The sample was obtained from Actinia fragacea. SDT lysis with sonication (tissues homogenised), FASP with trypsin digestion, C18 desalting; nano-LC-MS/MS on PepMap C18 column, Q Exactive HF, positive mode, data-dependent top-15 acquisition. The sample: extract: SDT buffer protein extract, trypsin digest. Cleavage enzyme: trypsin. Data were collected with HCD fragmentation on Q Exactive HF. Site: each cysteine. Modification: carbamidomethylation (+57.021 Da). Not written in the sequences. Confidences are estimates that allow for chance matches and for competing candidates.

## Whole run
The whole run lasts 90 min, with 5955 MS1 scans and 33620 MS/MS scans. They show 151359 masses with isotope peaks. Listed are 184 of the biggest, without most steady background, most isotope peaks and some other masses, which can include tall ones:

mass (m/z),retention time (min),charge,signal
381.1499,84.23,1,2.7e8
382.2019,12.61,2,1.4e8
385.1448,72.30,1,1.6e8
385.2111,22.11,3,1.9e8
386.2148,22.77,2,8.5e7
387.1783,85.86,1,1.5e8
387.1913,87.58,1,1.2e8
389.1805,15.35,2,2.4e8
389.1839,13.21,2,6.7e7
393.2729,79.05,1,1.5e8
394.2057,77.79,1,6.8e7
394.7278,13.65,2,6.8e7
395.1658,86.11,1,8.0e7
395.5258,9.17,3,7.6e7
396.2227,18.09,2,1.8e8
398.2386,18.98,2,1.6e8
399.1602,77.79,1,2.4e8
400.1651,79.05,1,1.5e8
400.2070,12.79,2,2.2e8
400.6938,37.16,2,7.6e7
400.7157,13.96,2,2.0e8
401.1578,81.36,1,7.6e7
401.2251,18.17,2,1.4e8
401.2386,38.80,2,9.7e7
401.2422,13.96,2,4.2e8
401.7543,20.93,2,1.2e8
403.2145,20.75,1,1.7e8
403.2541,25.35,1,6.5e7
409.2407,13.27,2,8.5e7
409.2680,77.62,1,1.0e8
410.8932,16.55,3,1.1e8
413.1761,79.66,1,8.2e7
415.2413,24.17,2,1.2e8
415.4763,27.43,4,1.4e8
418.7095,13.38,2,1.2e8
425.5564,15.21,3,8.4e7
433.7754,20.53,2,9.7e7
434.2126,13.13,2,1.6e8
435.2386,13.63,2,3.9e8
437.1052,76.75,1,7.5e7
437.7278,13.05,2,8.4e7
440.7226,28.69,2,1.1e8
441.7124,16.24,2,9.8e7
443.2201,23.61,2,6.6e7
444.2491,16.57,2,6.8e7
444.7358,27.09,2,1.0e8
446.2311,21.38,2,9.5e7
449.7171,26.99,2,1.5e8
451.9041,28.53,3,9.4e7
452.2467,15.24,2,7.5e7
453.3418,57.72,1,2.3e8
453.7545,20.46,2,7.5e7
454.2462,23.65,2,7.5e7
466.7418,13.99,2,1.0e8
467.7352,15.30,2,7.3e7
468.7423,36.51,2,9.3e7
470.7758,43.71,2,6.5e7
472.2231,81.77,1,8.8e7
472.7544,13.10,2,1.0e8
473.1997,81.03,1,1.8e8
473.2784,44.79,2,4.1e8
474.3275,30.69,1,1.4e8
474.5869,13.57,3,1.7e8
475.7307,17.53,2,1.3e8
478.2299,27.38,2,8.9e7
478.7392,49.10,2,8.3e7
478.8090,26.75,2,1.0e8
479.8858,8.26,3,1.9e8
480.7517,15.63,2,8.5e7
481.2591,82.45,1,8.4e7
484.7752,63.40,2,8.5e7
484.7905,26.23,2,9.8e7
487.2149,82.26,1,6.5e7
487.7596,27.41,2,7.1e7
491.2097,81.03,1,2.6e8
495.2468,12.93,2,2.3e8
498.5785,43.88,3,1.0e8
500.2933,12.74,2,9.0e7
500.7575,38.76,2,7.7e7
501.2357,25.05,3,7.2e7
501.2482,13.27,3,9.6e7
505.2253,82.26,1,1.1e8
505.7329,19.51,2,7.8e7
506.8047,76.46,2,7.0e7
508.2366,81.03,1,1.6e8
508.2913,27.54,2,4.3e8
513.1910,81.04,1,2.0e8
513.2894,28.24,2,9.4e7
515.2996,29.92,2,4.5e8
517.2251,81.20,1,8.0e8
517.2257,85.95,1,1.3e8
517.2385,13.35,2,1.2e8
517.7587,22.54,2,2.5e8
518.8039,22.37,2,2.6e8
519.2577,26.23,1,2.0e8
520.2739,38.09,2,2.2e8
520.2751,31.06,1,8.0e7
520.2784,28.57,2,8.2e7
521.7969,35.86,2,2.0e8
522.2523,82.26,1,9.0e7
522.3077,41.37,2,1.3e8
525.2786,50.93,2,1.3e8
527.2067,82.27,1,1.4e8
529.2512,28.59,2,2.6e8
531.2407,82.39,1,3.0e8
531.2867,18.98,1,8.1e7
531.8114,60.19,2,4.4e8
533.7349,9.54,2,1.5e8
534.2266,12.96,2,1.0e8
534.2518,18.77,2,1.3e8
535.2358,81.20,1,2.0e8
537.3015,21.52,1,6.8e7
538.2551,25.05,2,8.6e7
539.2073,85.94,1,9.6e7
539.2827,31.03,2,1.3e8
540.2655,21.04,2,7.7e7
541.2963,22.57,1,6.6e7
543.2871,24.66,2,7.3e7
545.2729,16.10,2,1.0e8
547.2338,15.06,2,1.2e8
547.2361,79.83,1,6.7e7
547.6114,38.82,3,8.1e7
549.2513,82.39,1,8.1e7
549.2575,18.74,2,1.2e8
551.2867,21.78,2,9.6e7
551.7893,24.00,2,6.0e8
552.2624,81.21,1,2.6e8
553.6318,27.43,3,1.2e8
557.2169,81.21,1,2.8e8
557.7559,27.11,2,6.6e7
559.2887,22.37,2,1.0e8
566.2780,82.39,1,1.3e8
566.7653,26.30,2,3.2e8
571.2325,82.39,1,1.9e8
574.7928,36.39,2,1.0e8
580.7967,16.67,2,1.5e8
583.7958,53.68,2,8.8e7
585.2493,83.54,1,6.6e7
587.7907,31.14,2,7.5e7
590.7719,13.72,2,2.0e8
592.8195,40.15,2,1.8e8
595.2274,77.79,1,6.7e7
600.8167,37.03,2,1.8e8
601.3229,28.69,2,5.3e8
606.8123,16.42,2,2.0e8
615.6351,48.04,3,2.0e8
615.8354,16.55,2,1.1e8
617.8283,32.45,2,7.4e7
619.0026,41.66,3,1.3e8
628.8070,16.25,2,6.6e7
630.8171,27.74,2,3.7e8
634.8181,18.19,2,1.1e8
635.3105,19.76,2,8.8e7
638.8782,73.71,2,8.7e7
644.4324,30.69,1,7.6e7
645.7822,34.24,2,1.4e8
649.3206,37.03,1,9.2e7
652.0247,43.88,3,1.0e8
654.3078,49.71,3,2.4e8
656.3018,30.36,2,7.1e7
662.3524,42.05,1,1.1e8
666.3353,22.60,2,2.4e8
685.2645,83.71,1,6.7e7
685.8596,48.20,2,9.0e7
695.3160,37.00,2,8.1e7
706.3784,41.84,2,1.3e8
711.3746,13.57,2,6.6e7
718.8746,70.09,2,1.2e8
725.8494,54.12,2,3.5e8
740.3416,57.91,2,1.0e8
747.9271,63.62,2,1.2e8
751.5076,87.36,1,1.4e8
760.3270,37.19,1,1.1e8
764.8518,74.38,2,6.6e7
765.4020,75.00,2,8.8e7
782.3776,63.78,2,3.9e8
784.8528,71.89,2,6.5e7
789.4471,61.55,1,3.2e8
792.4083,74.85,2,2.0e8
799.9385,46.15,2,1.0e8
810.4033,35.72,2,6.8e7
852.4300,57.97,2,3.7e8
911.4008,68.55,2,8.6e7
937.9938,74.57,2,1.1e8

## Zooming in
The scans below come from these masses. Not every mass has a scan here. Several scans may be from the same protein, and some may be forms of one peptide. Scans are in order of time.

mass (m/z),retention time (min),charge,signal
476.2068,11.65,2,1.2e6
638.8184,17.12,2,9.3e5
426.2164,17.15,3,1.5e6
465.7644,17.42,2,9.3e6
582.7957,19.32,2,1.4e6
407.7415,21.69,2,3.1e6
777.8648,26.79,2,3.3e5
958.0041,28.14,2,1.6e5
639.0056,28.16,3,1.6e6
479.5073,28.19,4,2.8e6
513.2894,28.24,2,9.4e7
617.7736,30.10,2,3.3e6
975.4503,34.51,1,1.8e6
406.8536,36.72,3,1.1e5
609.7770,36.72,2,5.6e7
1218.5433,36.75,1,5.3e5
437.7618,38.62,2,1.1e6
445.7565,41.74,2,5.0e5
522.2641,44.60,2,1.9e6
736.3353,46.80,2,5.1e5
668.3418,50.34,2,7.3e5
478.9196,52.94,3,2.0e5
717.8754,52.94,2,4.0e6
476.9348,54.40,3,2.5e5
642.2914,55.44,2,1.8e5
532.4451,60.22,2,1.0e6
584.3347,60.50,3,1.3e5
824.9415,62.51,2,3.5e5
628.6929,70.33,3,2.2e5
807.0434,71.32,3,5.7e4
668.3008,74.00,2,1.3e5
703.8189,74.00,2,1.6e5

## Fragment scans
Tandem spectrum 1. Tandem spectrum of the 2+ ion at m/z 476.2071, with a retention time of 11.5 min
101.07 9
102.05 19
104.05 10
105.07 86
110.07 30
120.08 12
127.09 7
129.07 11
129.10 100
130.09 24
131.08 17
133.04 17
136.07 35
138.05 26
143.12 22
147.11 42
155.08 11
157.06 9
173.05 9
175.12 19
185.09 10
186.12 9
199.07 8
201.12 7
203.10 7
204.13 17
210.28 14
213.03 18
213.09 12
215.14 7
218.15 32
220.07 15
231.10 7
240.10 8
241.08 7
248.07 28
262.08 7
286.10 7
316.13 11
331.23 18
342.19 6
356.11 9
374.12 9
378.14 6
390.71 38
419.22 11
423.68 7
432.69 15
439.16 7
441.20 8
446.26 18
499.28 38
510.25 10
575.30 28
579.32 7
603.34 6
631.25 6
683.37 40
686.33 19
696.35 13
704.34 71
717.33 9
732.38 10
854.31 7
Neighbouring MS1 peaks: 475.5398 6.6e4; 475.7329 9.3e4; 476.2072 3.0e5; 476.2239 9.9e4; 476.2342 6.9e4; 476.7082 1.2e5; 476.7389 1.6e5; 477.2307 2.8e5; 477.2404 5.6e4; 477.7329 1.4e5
Ion assignments:
y1 +K 147.11
y2 +A 218.15
y3 +L 331.23
y4 +D 446.26
y5 +E 575.30
y6 +E 704.34
y7 2+ +C 432.69
b2 +SC 248.07
y1-H2O 129.10
y1-NH3 130.09
y2-NH3 201.12
y6-H2O 686.33
y7-H2O 2+ 423.68
a2 220.07
int EED-H2O 356.11
int EED 374.12
imm. E 102.05
imm. C(cam) 133.04
Possible sequences:
- SCEEDLAK | 99%
From: LOW QUALITY PROTEIN: dynein beta chain, ciliary-like (LOC116291215, A0A6P8HER0, Actinia tenebrosa)

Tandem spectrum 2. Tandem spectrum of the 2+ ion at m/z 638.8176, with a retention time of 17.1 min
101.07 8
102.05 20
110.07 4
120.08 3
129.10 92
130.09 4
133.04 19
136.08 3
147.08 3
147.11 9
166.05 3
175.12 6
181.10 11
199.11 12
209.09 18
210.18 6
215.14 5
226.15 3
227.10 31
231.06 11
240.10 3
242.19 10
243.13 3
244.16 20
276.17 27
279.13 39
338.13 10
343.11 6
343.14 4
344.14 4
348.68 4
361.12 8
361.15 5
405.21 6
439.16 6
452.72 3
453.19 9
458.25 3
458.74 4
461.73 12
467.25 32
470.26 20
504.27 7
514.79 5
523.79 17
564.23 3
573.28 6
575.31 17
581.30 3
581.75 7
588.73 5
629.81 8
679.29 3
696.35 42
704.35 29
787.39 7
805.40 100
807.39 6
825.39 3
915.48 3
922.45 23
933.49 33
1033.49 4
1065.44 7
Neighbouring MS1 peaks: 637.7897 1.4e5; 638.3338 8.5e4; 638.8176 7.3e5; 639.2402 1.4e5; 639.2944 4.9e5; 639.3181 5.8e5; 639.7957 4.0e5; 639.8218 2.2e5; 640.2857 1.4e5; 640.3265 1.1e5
Ion assignments:
y1 +R 175.12
y2 +T 276.17
y3 +E 405.21
y4 +V 504.27
y5 +A 575.31
y6 +E 704.35
y7 +T 805.40
y8 +K 933.49
y8 2+ 467.25
y9 2+ +I 523.79
b2 +DD 231.06
b3 +I 344.14
b5 +KT 573.28
y7-H2O 787.39
y8-H2O 915.48
y8-H2O 2+ 458.25
y8-NH3 2+ 458.74
y9-H2O 2+ 514.79
precursor-H2O 2+ 629.81
imm. E 102.05
Possible sequences:
- DDIKTEAVETR | 99%
From: Microtubule-associated protein futsch-like (LOC116298974, A0A6P8ICI1, Actinia tenebrosa)

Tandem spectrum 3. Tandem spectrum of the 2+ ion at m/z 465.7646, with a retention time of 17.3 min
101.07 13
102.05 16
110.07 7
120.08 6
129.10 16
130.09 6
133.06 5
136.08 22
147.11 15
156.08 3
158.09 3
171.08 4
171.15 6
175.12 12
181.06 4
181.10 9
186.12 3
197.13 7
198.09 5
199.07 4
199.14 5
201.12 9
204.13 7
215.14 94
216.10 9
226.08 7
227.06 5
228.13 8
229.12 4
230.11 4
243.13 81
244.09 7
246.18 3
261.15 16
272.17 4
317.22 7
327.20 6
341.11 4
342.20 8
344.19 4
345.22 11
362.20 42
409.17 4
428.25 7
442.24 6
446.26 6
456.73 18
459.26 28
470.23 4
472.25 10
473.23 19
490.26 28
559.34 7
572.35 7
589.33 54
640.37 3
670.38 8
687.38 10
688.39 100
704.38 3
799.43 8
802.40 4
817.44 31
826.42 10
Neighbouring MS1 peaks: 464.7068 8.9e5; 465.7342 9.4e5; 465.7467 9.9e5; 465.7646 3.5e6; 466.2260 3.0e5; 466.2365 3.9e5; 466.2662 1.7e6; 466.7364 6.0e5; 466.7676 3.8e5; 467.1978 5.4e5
Ion assignments:
y1 +K 147.11
y2 +G 204.13
y3 +G 261.15
y4 +T 362.20
y5 +Q 490.26
y6 +V 589.33
y7 +V 688.39
y8 +E 817.44
b2 +LE 243.13
b3 +V 342.20
y1-H2O 129.10
y1-NH3 130.09
y2-H2O 186.12
y4-H2O 344.19
y5-H2O 472.25
y5-NH3 473.23
y8-H2O 799.43
a2 215.14
int VV-CO 171.15
int TGG-H2O 198.09
int VV 199.14
int EV-CO 201.12
int TGG 216.10
int VQ 228.13
int EV 229.12
int QT 230.11
int VVQ 327.20
int VVQT 428.25
imm. Q 101.07
imm. E 102.05
Possible sequences:
- LEVVQTGGK | 99%
From: Proteasome subunit alpha type (LOC116288513, A0A6P8HEY4, Actinia tenebrosa)

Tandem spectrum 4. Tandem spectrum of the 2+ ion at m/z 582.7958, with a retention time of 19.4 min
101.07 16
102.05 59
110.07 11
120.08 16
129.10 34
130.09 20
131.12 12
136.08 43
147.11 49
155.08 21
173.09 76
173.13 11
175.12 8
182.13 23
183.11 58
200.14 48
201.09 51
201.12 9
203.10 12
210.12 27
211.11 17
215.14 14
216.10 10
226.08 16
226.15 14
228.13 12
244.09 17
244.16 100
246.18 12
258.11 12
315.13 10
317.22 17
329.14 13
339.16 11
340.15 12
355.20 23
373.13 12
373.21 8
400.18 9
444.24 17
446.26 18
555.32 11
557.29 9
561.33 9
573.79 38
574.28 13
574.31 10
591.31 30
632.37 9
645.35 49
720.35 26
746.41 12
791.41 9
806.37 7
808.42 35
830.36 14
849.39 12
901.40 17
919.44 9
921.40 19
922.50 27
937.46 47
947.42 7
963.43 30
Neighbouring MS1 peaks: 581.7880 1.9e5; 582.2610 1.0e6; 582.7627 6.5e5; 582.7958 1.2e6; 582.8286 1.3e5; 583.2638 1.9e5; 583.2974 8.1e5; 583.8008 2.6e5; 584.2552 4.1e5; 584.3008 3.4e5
Ion assignments:
y1 +K 147.11
y2 +V 246.18
y3 +A 317.22
y4 +E 446.26
y5 +Q 574.31
y6 +A 645.35
y7 +Y 808.42
y8 +E 937.46
b2 +QV 228.13
y1-H2O 129.10
y1-NH3 130.09
y5-NH3 557.29
y8-H2O 919.44
b2-H2O 210.12
b2-NH3 211.11
b3-H2O 339.16
b3-NH3 340.15
b7-H2O 830.36
b8-H2O 901.40
a1 101.07
a2 200.14
precursor-H2O 2+ 573.79
precursor-NH3 2+ 574.28
int AQE 329.14
int AQEA 400.18
imm. E 102.05
imm. Y 136.08
Possible sequences:
- QVEYAQEAVK | 99%
From: Proteasome subunit alpha type (LOC116288513, A0A6P8HEY4, Actinia tenebrosa)

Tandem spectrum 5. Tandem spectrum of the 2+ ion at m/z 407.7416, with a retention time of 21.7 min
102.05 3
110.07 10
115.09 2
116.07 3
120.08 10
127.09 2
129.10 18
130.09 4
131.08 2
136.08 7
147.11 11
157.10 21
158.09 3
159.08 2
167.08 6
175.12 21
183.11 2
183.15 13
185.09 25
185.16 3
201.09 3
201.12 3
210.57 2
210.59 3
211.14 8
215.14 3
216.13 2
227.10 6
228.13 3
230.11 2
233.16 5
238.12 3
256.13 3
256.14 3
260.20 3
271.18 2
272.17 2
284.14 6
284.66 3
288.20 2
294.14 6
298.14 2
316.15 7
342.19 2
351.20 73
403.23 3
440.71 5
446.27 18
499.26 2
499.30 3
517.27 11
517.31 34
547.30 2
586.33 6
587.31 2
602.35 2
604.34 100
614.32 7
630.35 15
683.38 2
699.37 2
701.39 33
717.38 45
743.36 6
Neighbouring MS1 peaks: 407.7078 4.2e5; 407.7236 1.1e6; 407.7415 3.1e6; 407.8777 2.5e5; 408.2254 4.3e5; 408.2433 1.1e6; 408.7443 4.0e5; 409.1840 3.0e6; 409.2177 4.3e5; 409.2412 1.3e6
Ion assignments:
y1 +R 175.12
y2 +L 288.20
y4 +GT 446.27
y5 +A 517.31
y6 +S 604.34
y7 +P 701.39
y7 2+ 351.20
b2 +LP 211.14
y1-NH3 158.09
y2-NH3 271.18
y5-H2O 499.30
y6-H2O 586.33
y6-NH3 587.31
y7-H2O 683.38
y7-H2O 2+ 342.19
a2 183.15
int SA-CO 131.08
int PS-CO 157.10
int SA 159.08
int PS-H2O 167.08
int PS 185.09
int TL 215.14
int AGT 230.11
int PSA-H2O 238.12
int PSA 256.13
Possible sequences:
- LPSAGTLR | 99%
From: Microtubule-associated protein futsch-like (LOC116298974, A0A6P8ICI1, Actinia tenebrosa)

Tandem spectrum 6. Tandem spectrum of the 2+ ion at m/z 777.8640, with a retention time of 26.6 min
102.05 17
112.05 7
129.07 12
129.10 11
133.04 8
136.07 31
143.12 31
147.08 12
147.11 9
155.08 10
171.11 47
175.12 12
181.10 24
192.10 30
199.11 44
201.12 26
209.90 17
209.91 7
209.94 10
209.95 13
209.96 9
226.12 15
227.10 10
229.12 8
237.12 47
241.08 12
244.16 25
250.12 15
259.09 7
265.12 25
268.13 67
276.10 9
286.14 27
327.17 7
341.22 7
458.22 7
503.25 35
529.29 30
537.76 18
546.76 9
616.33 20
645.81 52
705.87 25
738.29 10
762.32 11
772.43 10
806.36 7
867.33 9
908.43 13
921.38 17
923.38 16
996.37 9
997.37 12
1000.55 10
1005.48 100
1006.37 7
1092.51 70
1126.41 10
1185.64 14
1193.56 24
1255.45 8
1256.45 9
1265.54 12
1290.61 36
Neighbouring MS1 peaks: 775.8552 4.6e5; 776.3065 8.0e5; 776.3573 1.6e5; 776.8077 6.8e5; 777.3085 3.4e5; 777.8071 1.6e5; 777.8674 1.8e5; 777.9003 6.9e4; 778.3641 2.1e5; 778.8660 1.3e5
Ion assignments:
y1 +K 147.11
y2 +P 244.16
y5 +PTS 529.29
y6 +S 616.33
y8 +EY 908.43
y9 +P 1005.48
y9 2+ 503.25
y10 +S 1092.51
y10 2+ 546.76
y11 +T 1193.56
y12 +P 1290.61
y12 2+ 645.81
b2 +YT 265.12
y1-H2O 129.10
y10-H2O 2+ 537.76
a2 237.12
int TP-CO 171.11
int TP-H2O 181.10
int TP 199.11
int PE 227.10
int PTS-H2O 268.13
int PTS 286.14
imm. E 102.05
imm. Y 136.07
Possible sequences:
- YTPTSPEYSPTSPK | 99%
From: DNA-directed RNA polymerase subunit (LOC116295526, A0A6P8I321, Actinia tenebrosa)

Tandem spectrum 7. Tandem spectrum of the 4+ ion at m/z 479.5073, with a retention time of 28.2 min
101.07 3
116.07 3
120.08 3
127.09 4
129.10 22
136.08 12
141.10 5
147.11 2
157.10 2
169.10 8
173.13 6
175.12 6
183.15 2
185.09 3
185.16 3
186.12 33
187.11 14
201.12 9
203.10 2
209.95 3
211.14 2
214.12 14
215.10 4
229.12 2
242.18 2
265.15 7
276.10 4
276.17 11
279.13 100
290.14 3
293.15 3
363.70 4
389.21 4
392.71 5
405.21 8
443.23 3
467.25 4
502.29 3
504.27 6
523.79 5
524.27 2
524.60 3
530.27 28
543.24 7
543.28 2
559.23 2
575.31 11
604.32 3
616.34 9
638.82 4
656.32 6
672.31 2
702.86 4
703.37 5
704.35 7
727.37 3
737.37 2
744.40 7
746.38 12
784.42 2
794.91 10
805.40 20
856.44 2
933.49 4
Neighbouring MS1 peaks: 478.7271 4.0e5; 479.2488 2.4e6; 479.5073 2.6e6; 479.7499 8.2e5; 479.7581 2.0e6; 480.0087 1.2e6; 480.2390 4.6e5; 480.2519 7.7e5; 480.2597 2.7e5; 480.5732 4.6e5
Against scan 2, this peptide measures about 638.38 Da heavier. The peaks in common include scan 2's y3, y4, y5, y6, y7, y8, y8 2+ and y9 2+.
Ion assignments:
y1 +R 175.12
y2 +T 276.17
y3 +E 405.21
y4 +V 504.27
y5 +A 575.31
y6 +E 704.35
y7 +T 805.40
y8 +K 933.49
y8 2+ 467.25
y9 2+ +I 523.79
y11 2+ +DD 638.82
y12 2+ +K 702.86
y13 2+ +S 746.38
y14 2+ +P 794.91
y14 3+ 530.27
b2 +NV 214.12
b7-NH3 737.37
a2 186.12
int PSKDD 543.24
int PSKDDI 656.32
y12 2+ 13C 703.37
Possible sequences:
- NVIPSKDDIKTEAVETR | 99%
From: Microtubule-associated protein futsch-like (LOC116298974, A0A6P8ICI1, Actinia tenebrosa)

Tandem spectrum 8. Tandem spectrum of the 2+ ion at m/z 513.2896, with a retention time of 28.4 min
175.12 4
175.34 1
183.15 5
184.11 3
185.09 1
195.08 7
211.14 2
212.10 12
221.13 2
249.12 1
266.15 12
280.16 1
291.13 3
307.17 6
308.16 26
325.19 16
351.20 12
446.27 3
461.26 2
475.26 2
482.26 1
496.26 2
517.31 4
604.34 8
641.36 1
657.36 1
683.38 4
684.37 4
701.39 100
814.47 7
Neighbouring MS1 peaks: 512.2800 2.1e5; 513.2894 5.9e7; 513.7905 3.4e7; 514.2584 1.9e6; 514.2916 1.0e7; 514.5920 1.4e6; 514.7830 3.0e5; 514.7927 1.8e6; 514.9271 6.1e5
Compared with scan 5, the neutral mass is about 211.10 Da heavier. The peaks in common include scan 5's y1, y4, y5, y6, y7 and y7 2+.
Ion assignments:
y1 +R 175.12
y4 +GTL 446.27
y5 +A 517.31
y6 +S 604.34
y7 +P 701.39
y7 2+ 351.20
y8 +L 814.47
b2 +NP 212.10
b3 +L 325.19
y7-H2O 683.38
y7-NH3 684.37
b2-NH3 195.08
b3-H2O 307.17
b3-NH3 308.16
a2 184.11
int PL-CO 183.15
int PS 185.09
int PL 211.14
Possible sequences:
- NPLPSAGTLR | 99%
From: Microtubule-associated protein futsch-like (LOC116298974, A0A6P8ICI1, Actinia tenebrosa)

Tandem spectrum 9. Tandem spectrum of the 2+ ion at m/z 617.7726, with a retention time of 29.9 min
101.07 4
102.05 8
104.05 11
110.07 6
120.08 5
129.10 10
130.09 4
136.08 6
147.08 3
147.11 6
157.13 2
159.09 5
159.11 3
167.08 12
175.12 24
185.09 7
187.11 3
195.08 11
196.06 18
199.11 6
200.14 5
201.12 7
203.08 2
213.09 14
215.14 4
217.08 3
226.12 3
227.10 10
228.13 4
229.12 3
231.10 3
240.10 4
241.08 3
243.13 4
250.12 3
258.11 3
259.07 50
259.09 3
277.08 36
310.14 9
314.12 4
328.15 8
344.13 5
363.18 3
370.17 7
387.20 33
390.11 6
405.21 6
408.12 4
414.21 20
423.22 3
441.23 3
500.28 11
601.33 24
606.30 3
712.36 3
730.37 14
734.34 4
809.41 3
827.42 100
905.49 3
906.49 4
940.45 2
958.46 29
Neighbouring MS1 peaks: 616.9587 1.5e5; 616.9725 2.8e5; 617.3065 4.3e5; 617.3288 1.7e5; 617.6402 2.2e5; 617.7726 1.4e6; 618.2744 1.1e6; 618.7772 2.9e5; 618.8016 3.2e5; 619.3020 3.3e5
Ion assignments:
y1 +R 175.12
y3 +PD 387.20
y4 +L 500.28
y5 +T 601.33
y6 +E 730.37
y7 +P 827.42
y7 2+ 414.21
y8 +M 958.46
b2 +EM[Oxidation] 277.08
b3 +M 408.12
y3-NH3 370.17
y6-H2O 712.36
y7-H2O 809.41
y7-H2O 2+ 405.21
y8-H2O 940.45
b2-CH4SO 213.09
b2-H2O 259.07
b3-CH4SO 344.13
b3-H2O 390.11
a1 102.05
int PE-CO 199.11
int TL 215.14
int PE 227.10
int ET 231.10
int PET-H2O 310.14
int PET 328.15
int PETL 441.23
imm. M 104.05
Possible sequences:
- EM[Oxidation]MPETLPDR | 99%
From: Microtubule-associated protein futsch-like (LOC116298974, A0A6P8ICI1, Actinia tenebrosa)

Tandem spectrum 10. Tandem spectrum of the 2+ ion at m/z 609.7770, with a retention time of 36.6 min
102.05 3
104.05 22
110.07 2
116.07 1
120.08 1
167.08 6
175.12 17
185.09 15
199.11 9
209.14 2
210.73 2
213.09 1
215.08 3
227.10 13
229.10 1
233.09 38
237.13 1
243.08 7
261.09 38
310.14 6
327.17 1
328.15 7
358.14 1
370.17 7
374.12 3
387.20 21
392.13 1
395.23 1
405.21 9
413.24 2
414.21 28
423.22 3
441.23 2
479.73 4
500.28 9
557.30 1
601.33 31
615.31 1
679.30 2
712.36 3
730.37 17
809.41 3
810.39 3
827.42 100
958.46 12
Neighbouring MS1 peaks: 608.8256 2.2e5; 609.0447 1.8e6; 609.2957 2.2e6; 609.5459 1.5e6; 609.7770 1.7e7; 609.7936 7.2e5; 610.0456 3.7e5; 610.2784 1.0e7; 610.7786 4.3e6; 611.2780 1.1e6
Compared with scan 9, this peptide measures about 15.99 Da lighter. The peaks in common include scan 9's y1, y3, y4, y5, y6, y7, y7 2+ and y8. Shifted by that mass: scan 9's b2 to 261.09, b3 to 392.13.
Ion assignments:
y1 +R 175.12
y3 +PD 387.20
y4 +L 500.28
y5 +T 601.33
y6 +E 730.37
y7 +P 827.42
y7 2+ 414.21
y8 +M 958.46
y8 2+ 479.73
b2 +EM 261.09
b3 +M 392.13
y3-NH3 370.17
y6-H2O 712.36
y7-H2O 809.41
y7-NH3 810.39
y7-H2O 2+ 405.21
b2-H2O 243.08
b3-H2O 374.12
a1 102.05
a2 233.09
int PD-CO 185.09
int PE-CO 199.11
int PD 213.09
int PE 227.10
int MP 229.10
int PET-H2O 310.14
int PET 328.15
int MPE 358.14
int PETL 441.23
imm. M 104.05
Possible sequences:
- EMMPETLPDR | 99%
From: Microtubule-associated protein futsch-like (LOC116298974, A0A6P8ICI1, Actinia tenebrosa)

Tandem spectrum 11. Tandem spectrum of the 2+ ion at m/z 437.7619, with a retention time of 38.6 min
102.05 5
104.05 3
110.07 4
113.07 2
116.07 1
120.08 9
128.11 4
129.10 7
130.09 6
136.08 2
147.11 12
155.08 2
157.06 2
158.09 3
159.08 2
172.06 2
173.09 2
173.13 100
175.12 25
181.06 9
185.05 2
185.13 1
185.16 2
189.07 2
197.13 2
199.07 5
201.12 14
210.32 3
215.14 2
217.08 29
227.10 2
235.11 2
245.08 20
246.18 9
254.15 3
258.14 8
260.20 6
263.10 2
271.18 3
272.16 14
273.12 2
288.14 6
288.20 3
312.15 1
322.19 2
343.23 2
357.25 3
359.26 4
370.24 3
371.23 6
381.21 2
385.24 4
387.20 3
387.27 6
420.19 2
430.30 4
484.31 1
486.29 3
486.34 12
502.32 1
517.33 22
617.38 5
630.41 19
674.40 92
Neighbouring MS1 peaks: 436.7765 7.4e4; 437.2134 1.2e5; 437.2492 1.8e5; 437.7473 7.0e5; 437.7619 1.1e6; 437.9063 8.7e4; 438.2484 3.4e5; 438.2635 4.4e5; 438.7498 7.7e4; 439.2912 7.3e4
Ion assignments:
y1 +R 175.12
y2 +I 288.20
y3 +V 387.27
y4 +V 486.34
y5 +M 617.38
y6 +G 674.40
b2 +SI 201.12
b3 +G 258.14
y1-NH3 158.09
y2-NH3 271.18
y3-NH3 370.24
a2 173.13
int GM 189.07
int GMV 288.14
int GMVV 387.20
imm. M 104.05
Possible sequences:
- SIGMVVIR | 99%
From: Small nuclear ribonucleoprotein G (LOC116308979, A0A6P8J6H9, Actinia tenebrosa)

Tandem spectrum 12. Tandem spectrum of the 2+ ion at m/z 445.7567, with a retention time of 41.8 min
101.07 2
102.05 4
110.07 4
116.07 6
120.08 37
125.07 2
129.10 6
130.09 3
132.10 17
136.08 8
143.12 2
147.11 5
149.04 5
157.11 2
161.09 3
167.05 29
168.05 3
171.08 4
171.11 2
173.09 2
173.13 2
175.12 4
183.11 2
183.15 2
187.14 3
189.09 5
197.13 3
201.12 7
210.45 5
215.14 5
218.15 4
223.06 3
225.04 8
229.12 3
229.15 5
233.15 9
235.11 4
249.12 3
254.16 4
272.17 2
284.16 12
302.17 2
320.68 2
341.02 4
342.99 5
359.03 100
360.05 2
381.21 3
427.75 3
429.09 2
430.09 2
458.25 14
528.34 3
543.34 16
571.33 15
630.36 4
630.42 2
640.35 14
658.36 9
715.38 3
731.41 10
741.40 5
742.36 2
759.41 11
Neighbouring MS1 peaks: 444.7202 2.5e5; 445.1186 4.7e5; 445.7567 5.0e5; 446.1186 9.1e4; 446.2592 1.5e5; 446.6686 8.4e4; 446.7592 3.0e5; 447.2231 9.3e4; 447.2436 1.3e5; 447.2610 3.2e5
Ion assignments:
y1 +L 132.10
y2 +T 233.15
b2 +RP 254.16
b4 +FG 458.25
b5 +I 571.33
b6 +S 658.36
b7 +T 759.41
y2-H2O 215.14
y3-H2O 302.17
b6-H2O 640.35
b6-H2O 2+ 320.68
b7-H2O 741.40
a5 543.34
a6 630.36
a7 731.41
imm. F 120.08
Possible sequences:
- RPFGISTL | 98%
From: Proteasome subunit alpha type (LOC116288513, A0A6P8HEY4, Actinia tenebrosa)

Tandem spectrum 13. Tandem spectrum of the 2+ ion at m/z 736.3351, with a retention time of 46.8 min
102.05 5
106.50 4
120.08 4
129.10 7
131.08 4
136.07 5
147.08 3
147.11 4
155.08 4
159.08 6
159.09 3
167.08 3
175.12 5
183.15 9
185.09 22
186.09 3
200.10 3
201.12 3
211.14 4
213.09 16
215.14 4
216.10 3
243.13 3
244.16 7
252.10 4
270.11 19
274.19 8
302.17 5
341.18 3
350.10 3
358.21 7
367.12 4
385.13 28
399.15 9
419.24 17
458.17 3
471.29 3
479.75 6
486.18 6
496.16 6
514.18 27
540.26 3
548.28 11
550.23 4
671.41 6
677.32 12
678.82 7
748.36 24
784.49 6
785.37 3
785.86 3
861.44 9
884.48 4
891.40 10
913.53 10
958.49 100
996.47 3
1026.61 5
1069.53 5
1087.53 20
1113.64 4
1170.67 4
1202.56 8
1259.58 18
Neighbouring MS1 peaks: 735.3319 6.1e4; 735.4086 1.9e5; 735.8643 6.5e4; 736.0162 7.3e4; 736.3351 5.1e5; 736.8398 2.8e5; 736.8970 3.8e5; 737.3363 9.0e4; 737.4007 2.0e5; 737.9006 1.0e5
Ion assignments:
y1 +R 175.12
y3 +PF 419.24
y4 +E 548.28
y5 +E 677.32
y6 +A 748.36
y7 +I 861.44
y8 +P 958.49
y8 2+ 479.75
y9 +E 1087.53
y10 +D 1202.56
y11 +G 1259.58
y12 2+ +P 678.82
b2 +DP 213.09
b3 +G 270.11
b4 +D 385.13
b5 +E 514.18
y9-H2O 1069.53
b3-H2O 252.10
b4-H2O 367.12
b5-H2O 496.16
a2 185.09
a5 486.18
int PG 155.08
int PI-CO 183.15
int PI 211.14
int PGDE 399.15
int PIAEE 540.26
imm. E 102.05
imm. F 120.08
Possible sequences:
- DPGDEPIAEEPFR | 99%
From: Mitogen-activated protein kinase (LOC116289672, A0A6P8H7T1, Actinia tenebrosa)

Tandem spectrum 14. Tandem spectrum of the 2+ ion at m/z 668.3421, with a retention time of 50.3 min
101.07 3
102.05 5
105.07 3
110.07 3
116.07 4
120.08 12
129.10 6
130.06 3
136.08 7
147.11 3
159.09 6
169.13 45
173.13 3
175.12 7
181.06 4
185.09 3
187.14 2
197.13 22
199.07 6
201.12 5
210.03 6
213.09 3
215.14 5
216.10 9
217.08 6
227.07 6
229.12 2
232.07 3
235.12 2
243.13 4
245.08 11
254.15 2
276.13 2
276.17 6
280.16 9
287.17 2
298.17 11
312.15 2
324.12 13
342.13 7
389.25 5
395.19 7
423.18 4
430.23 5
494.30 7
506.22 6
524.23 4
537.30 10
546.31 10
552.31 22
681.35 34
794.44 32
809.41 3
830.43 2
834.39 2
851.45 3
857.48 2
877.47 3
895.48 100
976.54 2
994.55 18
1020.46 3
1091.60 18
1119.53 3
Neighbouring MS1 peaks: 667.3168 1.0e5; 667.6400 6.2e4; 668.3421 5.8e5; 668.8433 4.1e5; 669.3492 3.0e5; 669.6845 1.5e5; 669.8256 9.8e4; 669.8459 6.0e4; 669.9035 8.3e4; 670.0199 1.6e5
Ion assignments:
y1 +R 175.12
y2 +T 276.17
y3 +I 389.25
y4 +Y 552.31
y5 +E 681.35
y6 +L 794.44
y7 +T 895.48
y8 +V 994.55
y9 +P 1091.60
y9 2+ 546.31
b2 +ED 245.08
b3 +P 342.13
y7-H2O 877.47
y8-H2O 976.54
y9-H2O 2+ 537.30
b2-H2O 227.07
b3-H2O 324.12
b4-H2O 423.18
b5-H2O 524.23
a1 102.05
a2 217.08
int PV-CO 169.13
int VT-CO 173.13
int DP-CO 185.09
int TL-CO 187.14
int PV 197.13
int VT 201.12
int DP 213.09
int TL 215.14
int LE 243.13
int PVT-H2O 280.16
int PVT 298.17
int DPV 312.15
imm. Y 136.08
Possible sequences:
- EDPVTLEYITR | 99%
From: Proteasome subunit alpha type (LOC116288513, A0A6P8HEY4, Actinia tenebrosa)

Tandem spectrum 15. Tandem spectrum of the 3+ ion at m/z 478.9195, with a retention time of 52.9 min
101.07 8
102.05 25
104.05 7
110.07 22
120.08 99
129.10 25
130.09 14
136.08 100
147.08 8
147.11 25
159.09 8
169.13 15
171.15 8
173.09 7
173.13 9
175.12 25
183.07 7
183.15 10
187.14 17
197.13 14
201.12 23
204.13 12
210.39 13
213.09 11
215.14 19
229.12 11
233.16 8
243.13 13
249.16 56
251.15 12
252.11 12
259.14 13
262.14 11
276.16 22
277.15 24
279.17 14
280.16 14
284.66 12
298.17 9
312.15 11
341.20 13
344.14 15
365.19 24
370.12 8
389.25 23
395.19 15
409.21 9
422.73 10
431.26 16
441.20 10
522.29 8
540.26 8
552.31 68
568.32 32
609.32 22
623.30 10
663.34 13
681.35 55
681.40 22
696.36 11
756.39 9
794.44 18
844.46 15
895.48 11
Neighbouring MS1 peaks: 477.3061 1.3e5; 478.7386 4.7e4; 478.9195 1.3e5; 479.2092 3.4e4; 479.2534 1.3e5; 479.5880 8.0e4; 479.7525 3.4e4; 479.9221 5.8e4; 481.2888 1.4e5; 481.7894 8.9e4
Compared with scan 14, the neutral mass is about 99.07 Da heavier. Shared peaks include scan 14's y1, y2, y3, y4, y5, y6 and y7. Shifted by that mass: scan 14's b2 to 344.14 (b3 here), b3 to 441.20 (b4 here).
Ion assignments:
y1 +R 175.12
y2 +T 276.16
y3 +I 389.25
y4 +Y 552.31
y5 +E 681.35
y6 +L 794.44
y7 +T 895.48
b2 +VE 229.12
b3 +D 344.14
b4 +P 441.20
b5 +V 540.26
y2-NH3 259.14
y5-H2O 663.34
b6-H2O 623.30
a2 201.12
int PVT-H2O 280.16
int PVT 298.17
int DPV 312.15
imm. E 102.05
imm. Y 136.08
Possible sequences:
- VEDPVTLEYITR | 99%
From: Proteasome subunit alpha type (LOC116288513, A0A6P8HEY4, Actinia tenebrosa)

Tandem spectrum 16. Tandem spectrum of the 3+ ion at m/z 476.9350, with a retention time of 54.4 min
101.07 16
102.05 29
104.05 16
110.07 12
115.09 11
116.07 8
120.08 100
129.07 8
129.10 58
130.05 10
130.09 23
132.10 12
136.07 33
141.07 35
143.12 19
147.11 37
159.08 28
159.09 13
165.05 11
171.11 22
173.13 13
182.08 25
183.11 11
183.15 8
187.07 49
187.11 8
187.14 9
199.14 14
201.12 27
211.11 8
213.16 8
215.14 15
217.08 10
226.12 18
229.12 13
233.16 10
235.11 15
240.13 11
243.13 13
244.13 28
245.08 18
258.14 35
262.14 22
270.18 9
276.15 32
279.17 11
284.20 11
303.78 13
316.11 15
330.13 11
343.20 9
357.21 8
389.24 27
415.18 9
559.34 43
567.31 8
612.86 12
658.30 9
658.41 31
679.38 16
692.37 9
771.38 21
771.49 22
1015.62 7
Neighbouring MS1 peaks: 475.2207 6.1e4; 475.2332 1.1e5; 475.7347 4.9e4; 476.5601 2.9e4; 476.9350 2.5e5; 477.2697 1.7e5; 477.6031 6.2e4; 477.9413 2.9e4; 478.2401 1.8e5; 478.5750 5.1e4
Ion assignments:
y1 +K 147.11
y2 +E 276.15
y3 +I 389.24
y5 +AV 559.34
y6 +V 658.41
y7 +I 771.49
y12 2+ 679.38
b2 +AD 187.07
b3 +E 316.11
b4 +V 415.18
b6 +DK 658.30
b7 +I 771.38
y1-H2O 129.10
y1-NH3 130.09
y2-H2O 258.14
y11-H2O 2+ 612.86
a2 159.08
int VAV 270.18
int IVA 284.20
int VDK 343.20
int DKI 357.21
imm. E 102.05
Possible sequences:
- ADEVDKIVAVIEK | 99%
From: Proteasome subunit alpha type (LOC116288513, A0A6P8HEY4, Actinia tenebrosa)

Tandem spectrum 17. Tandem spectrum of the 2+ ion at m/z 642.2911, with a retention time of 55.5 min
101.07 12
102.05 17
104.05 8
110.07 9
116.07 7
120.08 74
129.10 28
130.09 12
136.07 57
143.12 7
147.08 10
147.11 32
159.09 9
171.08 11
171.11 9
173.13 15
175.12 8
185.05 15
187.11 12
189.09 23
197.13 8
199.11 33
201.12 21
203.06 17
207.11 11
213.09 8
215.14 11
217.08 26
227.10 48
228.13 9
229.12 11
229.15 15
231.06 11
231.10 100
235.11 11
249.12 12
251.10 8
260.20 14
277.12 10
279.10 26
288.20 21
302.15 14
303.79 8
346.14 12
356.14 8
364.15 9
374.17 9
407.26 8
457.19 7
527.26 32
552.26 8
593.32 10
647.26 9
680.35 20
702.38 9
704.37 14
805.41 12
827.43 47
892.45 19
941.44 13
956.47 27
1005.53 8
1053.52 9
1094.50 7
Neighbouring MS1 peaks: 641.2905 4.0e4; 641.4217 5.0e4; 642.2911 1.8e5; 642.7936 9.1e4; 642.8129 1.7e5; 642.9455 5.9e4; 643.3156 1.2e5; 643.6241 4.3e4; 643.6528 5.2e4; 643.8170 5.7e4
Ion assignments:
y1 +K 147.11
y2 +I 260.20
y3 +F 407.26
y5 +AD 593.32
y6 +S 680.35
y7 +F 827.43
y8 +E 956.47
y9 +P 1053.52
y9 2+ 527.26
b2 +DD 231.06
y1-H2O 129.10
y1-NH3 130.09
a2 203.06
int EFS-H2O 346.14
int EFS 364.15
int PEF 374.17
int PEFSAD 647.26
imm. E 102.05
imm. F 120.08
Possible sequences:
- DDPEFSADFIK | 99%
From: LOW QUALITY PROTEIN: dynein beta chain, ciliary-like (LOC116291215, A0A6P8HER0, Actinia tenebrosa)

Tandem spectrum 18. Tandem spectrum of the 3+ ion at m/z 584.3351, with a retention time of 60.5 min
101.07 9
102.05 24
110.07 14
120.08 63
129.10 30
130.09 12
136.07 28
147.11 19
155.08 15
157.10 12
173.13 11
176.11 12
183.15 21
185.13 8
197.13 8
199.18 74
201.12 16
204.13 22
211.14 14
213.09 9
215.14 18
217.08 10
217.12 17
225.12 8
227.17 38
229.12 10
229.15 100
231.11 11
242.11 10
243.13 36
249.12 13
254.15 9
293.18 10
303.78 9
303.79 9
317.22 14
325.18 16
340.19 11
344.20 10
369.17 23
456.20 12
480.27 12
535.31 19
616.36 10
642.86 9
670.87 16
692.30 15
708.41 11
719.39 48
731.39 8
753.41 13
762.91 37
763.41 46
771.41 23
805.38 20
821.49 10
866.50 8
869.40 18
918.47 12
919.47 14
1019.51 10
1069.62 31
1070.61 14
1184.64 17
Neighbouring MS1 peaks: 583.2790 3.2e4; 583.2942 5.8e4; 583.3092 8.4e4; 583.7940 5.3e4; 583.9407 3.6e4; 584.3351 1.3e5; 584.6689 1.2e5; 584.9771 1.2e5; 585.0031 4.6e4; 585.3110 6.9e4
Ion assignments:
y1 +K 147.11
y2 +G 204.13
y3 +L 317.22
y6 +VEA 616.36
y7 +D 731.39
y10 +PLK 1069.62
y10 2+ 535.31
y11 +D 1184.64
y13 2+ +GV 670.87
y14 2+ +P 719.39
y15 2+ +S 762.91
b2 +IL 227.17
y1-H2O 129.10
y1-NH3 130.09
a2 199.18
int SPG 242.11
int PGV 254.15
int PGVD 369.17
imm. E 102.05
y15 2+ 13C 763.41
Possible sequences:
- ILSPGVDPLKDVEALGK | 99%
From: LOW QUALITY PROTEIN: dynein beta chain, ciliary-like (LOC116291215, A0A6P8HER0, Actinia tenebrosa)

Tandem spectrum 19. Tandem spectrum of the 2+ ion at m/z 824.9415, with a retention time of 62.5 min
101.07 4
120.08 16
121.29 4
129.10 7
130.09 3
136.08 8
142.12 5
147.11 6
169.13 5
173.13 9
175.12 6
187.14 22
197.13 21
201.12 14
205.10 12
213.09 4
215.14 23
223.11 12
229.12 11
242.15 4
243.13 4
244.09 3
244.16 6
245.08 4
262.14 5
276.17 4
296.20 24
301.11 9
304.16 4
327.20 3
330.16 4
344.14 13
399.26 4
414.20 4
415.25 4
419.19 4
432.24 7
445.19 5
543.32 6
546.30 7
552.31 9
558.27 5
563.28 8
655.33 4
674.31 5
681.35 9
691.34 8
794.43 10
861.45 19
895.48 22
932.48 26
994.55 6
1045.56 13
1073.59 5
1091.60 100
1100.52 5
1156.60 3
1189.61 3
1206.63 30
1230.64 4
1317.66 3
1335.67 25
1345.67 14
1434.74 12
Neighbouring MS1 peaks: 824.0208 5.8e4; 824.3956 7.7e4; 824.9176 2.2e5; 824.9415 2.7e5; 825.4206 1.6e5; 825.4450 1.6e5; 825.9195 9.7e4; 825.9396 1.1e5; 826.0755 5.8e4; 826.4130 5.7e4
Against scan 15, the neutral mass is about 214.13 Da heavier. The peaks in common include that scan's y1, y2, y4, y5, y6 and y7. Shifted by that mass: scan 15's b3 to 558.27 (b5 here), b4 to 655.33 (b6 here).
Ion assignments:
y1 +R 175.12
y2 +T 276.17
y4 +YI 552.31
y5 +E 681.35
y6 +L 794.43
y7 +T 895.48
y8 +V 994.55
y9 +P 1091.60
y9 2+ 546.30
y10 +D 1206.63
y11 +E 1335.67
y12 +V 1434.74
b2 +LT 215.14
b5 +VED 558.27
b6 +P 655.33
y9-H2O 1073.59
y11-H2O 1317.66
b2-H2O 197.13
b3-H2O 296.20
a2 187.14
int TV-CO 173.13
int TV 201.12
int DP 213.09
int VE 229.12
int LE 243.13
int ED 245.08
int TVE 330.16
int VED 344.14
int TVED 445.19
imm. Y 136.08
Possible sequences:
- LTVEDPVTLEYITR | 99%
From: Proteasome subunit alpha type (LOC116288513, A0A6P8HEY4, Actinia tenebrosa)

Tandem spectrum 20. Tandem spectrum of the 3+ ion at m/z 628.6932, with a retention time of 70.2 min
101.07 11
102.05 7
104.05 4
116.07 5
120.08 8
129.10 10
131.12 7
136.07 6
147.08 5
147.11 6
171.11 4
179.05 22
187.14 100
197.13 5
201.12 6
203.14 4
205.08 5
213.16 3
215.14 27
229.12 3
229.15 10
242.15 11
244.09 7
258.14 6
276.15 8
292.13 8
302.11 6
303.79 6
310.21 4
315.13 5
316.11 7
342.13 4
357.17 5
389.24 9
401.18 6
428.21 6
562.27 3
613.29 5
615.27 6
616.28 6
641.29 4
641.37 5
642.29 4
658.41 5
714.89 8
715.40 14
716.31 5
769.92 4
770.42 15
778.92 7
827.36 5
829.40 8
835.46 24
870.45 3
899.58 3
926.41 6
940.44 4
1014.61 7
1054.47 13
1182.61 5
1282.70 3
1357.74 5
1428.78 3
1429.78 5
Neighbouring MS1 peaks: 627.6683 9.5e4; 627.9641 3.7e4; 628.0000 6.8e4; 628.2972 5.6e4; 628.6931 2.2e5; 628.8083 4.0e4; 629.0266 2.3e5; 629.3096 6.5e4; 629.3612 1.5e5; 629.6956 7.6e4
Relative to scan 16, the neutral mass is about 455.27 Da heavier. Recurring here: scan 16's y1, y2, y3 and y6. Shifted by that mass: that scan's b4 to 870.45 (b8 here), y5 to 1014.61 (y9 here).
Ion assignments:
y1 +K 147.11
y2 +E 276.15
y3 +I 389.24
y6 +VAV 658.41
y8 +KI 899.58
y9 +D 1014.61
y12 +DEV 1357.74
y13 +A 1428.78
y13 2+ 714.89
y14 2+ +Q 778.92
y15 2+ +L 835.46
b2 +TI 215.14
b8 870.45
y1-H2O 129.10
y2-H2O 258.14
y14-H2O 2+ 769.92
b2-H2O 197.13
b3-H2O 310.21
a2 187.14
int VA 171.11
int EV-CO 201.12
int IV 213.16
int EV 229.12
int LQ 242.15
int QAD 315.13
int ADE 316.11
int LQAD 428.21
imm. Q 101.07
imm. E 102.05
y13 2+ 13C 715.40
y13 13C 1429.78
Possible sequences:
- TILQADEVDKIVAVIEK | 99%
From: Proteasome subunit alpha type (LOC116288513, A0A6P8HEY4, Actinia tenebrosa)

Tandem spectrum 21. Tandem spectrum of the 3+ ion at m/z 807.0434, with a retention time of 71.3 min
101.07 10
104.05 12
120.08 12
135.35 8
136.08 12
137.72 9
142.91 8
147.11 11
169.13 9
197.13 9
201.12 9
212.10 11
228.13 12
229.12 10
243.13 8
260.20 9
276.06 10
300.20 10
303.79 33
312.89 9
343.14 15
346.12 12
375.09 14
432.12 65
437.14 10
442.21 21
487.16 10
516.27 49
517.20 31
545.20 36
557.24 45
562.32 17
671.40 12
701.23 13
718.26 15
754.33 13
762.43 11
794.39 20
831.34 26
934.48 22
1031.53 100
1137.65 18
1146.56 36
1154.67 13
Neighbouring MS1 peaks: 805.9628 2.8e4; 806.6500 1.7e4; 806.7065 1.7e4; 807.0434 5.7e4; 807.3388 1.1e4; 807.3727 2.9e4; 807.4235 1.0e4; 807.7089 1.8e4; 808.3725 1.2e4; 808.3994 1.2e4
Ion assignments:
y1 +K 147.11
y2 +L 260.20
y5 +SNT 562.32
y7 +TV 762.43
y9 +GD 934.48
y10 +P 1031.53
y10 2+ 516.27
y11 +D 1146.56
y16 2+ 794.39
b2 +DC 276.06
b6 718.26
b7 +I 831.34
b6-NH3 701.23
int TV 201.12
int PGG 212.10
int PGGM 343.14
int CGQ 346.12
int PGGMV 442.21
int PGGMVD 557.24
imm. Q 101.07
imm. M 104.05
Possible sequences:
- DCGQWAIPGGMVDPGDTVSNTLK at M+1 | 90%
From: ADP-ribose pyrophosphatase, mitochondrial-like (LOC116291026, A0A6P8HC54, Actinia tenebrosa)

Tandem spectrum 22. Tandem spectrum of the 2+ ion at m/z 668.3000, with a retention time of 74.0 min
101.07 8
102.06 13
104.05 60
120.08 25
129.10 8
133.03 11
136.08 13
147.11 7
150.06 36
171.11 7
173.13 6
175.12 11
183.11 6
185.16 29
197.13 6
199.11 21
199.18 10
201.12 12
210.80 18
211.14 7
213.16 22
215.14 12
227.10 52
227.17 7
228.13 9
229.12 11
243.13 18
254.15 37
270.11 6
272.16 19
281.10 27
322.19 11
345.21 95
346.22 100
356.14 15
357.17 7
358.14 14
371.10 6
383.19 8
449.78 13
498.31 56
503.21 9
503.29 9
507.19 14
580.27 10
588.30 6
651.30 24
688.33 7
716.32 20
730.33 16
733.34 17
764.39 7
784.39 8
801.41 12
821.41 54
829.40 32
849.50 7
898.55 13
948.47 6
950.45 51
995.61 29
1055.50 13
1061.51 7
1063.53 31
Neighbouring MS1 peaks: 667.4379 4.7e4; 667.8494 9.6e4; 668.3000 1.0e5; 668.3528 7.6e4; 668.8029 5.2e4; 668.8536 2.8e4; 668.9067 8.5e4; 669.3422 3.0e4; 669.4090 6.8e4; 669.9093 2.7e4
Ion assignments:
y1 +M 150.06
y2 +M 281.10
y4 +PE 507.19
b2 +LP 211.14
b6 730.33
b7 +V 829.40
b9 +PE 1055.50
a7 801.41
imm. E 102.06
imm. M 104.05
imm. F 120.08
Possible sequences:
- LPEEFNVPEMM | 80%
From: LOW QUALITY PROTEIN: dynein beta chain, ciliary-like (LOC116291215, A0A6P8HER0, Actinia tenebrosa), if the peptide is right

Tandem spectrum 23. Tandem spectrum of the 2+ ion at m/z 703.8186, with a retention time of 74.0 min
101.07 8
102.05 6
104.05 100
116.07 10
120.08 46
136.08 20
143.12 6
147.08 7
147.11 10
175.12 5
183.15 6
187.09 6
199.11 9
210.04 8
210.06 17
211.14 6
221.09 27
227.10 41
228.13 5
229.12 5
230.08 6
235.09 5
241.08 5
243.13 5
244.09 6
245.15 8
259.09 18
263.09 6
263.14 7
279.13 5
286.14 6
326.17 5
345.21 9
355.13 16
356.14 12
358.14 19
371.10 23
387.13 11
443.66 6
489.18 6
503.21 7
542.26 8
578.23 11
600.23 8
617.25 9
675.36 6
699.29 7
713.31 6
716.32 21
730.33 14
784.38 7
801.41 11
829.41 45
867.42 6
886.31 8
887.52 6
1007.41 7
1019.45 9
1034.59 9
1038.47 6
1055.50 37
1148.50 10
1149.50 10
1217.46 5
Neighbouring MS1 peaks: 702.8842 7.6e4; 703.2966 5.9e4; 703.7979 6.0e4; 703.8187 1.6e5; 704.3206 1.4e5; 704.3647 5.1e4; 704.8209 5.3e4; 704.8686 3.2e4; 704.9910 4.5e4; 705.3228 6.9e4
Ion assignments:
y2 +MA 221.09
y5 +PEM 578.23
b2 +LP 211.14
b6 730.33
b7 +V 829.41
b9 +PE 1055.50
b6-NH3 713.31
b9-NH3 1038.47
a2 183.15
a7 801.41
int VPE 326.17
int PEE 356.14
int PEM 358.14
int PEMM 489.18
int PEEF 503.21
int PEEFN 617.25
int PEEFNV 716.32
imm. E 102.05
imm. M 104.05
imm. F 120.08
Possible sequences:
- LPEEFNVPEMMA | 70%
From: LOW QUALITY PROTEIN: dynein beta chain, ciliary-like (LOC116291215, A0A6P8HER0, Actinia tenebrosa), if the peptide is right

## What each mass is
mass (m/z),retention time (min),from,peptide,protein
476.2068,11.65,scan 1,SCEEDLAK,"LOW QUALITY PROTEIN: dynein beta chain, ciliary-like (A0A6P8HER0)"
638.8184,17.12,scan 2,DDIKTEAVETR,Microtubule-associated protein futsch-like (A0A6P8ICI1)
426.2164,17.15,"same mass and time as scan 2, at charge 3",DDIKTEAVETR,Microtubule-associated protein futsch-like (A0A6P8ICI1)
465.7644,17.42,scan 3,LEVVQTGGK,Proteasome subunit alpha type (A0A6P8HEY4)
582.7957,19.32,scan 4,QVEYAQEAVK,Proteasome subunit alpha type (A0A6P8HEY4)
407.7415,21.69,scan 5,LPSAGTLR,Microtubule-associated protein futsch-like (A0A6P8ICI1)
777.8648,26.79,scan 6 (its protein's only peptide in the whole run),YTPTSPEYSPTSPK,DNA-directed RNA polymerase subunit (A0A6P8I321) (rests on one peptide)
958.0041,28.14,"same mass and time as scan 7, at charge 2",NVIPSKDDIKTEAVETR,Microtubule-associated protein futsch-like (A0A6P8ICI1)
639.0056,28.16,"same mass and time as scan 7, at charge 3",NVIPSKDDIKTEAVETR,Microtubule-associated protein futsch-like (A0A6P8ICI1)
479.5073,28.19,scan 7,NVIPSKDDIKTEAVETR,Microtubule-associated protein futsch-like (A0A6P8ICI1)
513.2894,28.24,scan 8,NPLPSAGTLR,Microtubule-associated protein futsch-like (A0A6P8ICI1)
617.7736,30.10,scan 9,EM[Oxidation]MPETLPDR,Microtubule-associated protein futsch-like (A0A6P8ICI1)
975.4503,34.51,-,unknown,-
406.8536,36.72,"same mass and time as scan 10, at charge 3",EMMPETLPDR,Microtubule-associated protein futsch-like (A0A6P8ICI1)
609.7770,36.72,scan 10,EMMPETLPDR,Microtubule-associated protein futsch-like (A0A6P8ICI1)
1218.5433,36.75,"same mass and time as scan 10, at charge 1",EMMPETLPDR,Microtubule-associated protein futsch-like (A0A6P8ICI1)
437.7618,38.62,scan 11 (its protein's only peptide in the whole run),SIGMVVIR,Small nuclear ribonucleoprotein G (A0A6P8J6H9) (rests on one peptide)
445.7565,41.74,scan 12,RPFGISTL,Proteasome subunit alpha type (A0A6P8HEY4)
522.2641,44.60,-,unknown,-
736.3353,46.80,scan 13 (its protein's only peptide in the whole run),DPGDEPIAEEPFR,Mitogen-activated protein kinase (A0A6P8H7T1) (rests on one peptide)
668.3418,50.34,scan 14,EDPVTLEYITR,Proteasome subunit alpha type (A0A6P8HEY4)
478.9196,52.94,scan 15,VEDPVTLEYITR,Proteasome subunit alpha type (A0A6P8HEY4)
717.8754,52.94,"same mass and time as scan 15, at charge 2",VEDPVTLEYITR,Proteasome subunit alpha type (A0A6P8HEY4)
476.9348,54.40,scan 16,ADEVDKIVAVIEK,Proteasome subunit alpha type (A0A6P8HEY4)
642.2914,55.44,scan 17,DDPEFSADFIK,"LOW QUALITY PROTEIN: dynein beta chain, ciliary-like (A0A6P8HER0)"
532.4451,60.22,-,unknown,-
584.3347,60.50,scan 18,ILSPGVDPLKDVEALGK,"LOW QUALITY PROTEIN: dynein beta chain, ciliary-like (A0A6P8HER0)"
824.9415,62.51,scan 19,LTVEDPVTLEYITR,Proteasome subunit alpha type (A0A6P8HEY4)
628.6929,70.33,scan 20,TILQADEVDKIVAVIEK,Proteasome subunit alpha type (A0A6P8HEY4)
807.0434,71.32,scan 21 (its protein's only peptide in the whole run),DCGQWAIPGGMVDPGDTVSNTLK at M+1,"ADP-ribose pyrophosphatase, mitochondrial-like (A0A6P8HC54) (rests on one peptide)"
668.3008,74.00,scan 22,LPEEFNVPEMM (uncertain),"LOW QUALITY PROTEIN: dynein beta chain, ciliary-like (A0A6P8HER0), if the peptide is right"
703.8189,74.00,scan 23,LPEEFNVPEMMA (uncertain),"LOW QUALITY PROTEIN: dynein beta chain, ciliary-like (A0A6P8HER0), if the peptide is right"

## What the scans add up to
- Scans 1, 17 and 18: 3 peptides of LOW QUALITY PROTEIN: dynein beta chain, ciliary-like (LOC116291215, A0A6P8HER0, Actinia tenebrosa). These scans cover residues 3116-3123, 3217-3227 and 3872-3888 of its 4456 residues. Scans 22 and 23 may belong here too.
- Scans 2, 5, 7, 8, 9 and 10: 5 peptides of Microtubule-associated protein futsch-like (LOC116298974, A0A6P8ICI1, Actinia tenebrosa). These scans cover residues 257-266, 268-277 and 297-313 of its 348 residues.
- Scans 3, 4, 12, 14, 15, 16, 19 and 20: 8 peptides of Proteasome subunit alpha type (LOC116288513, A0A6P8HEY4, Actinia tenebrosa). These scans cover residues 21-30, 99-112, 128-135, 199-207 and 221-237 of its 254 residues.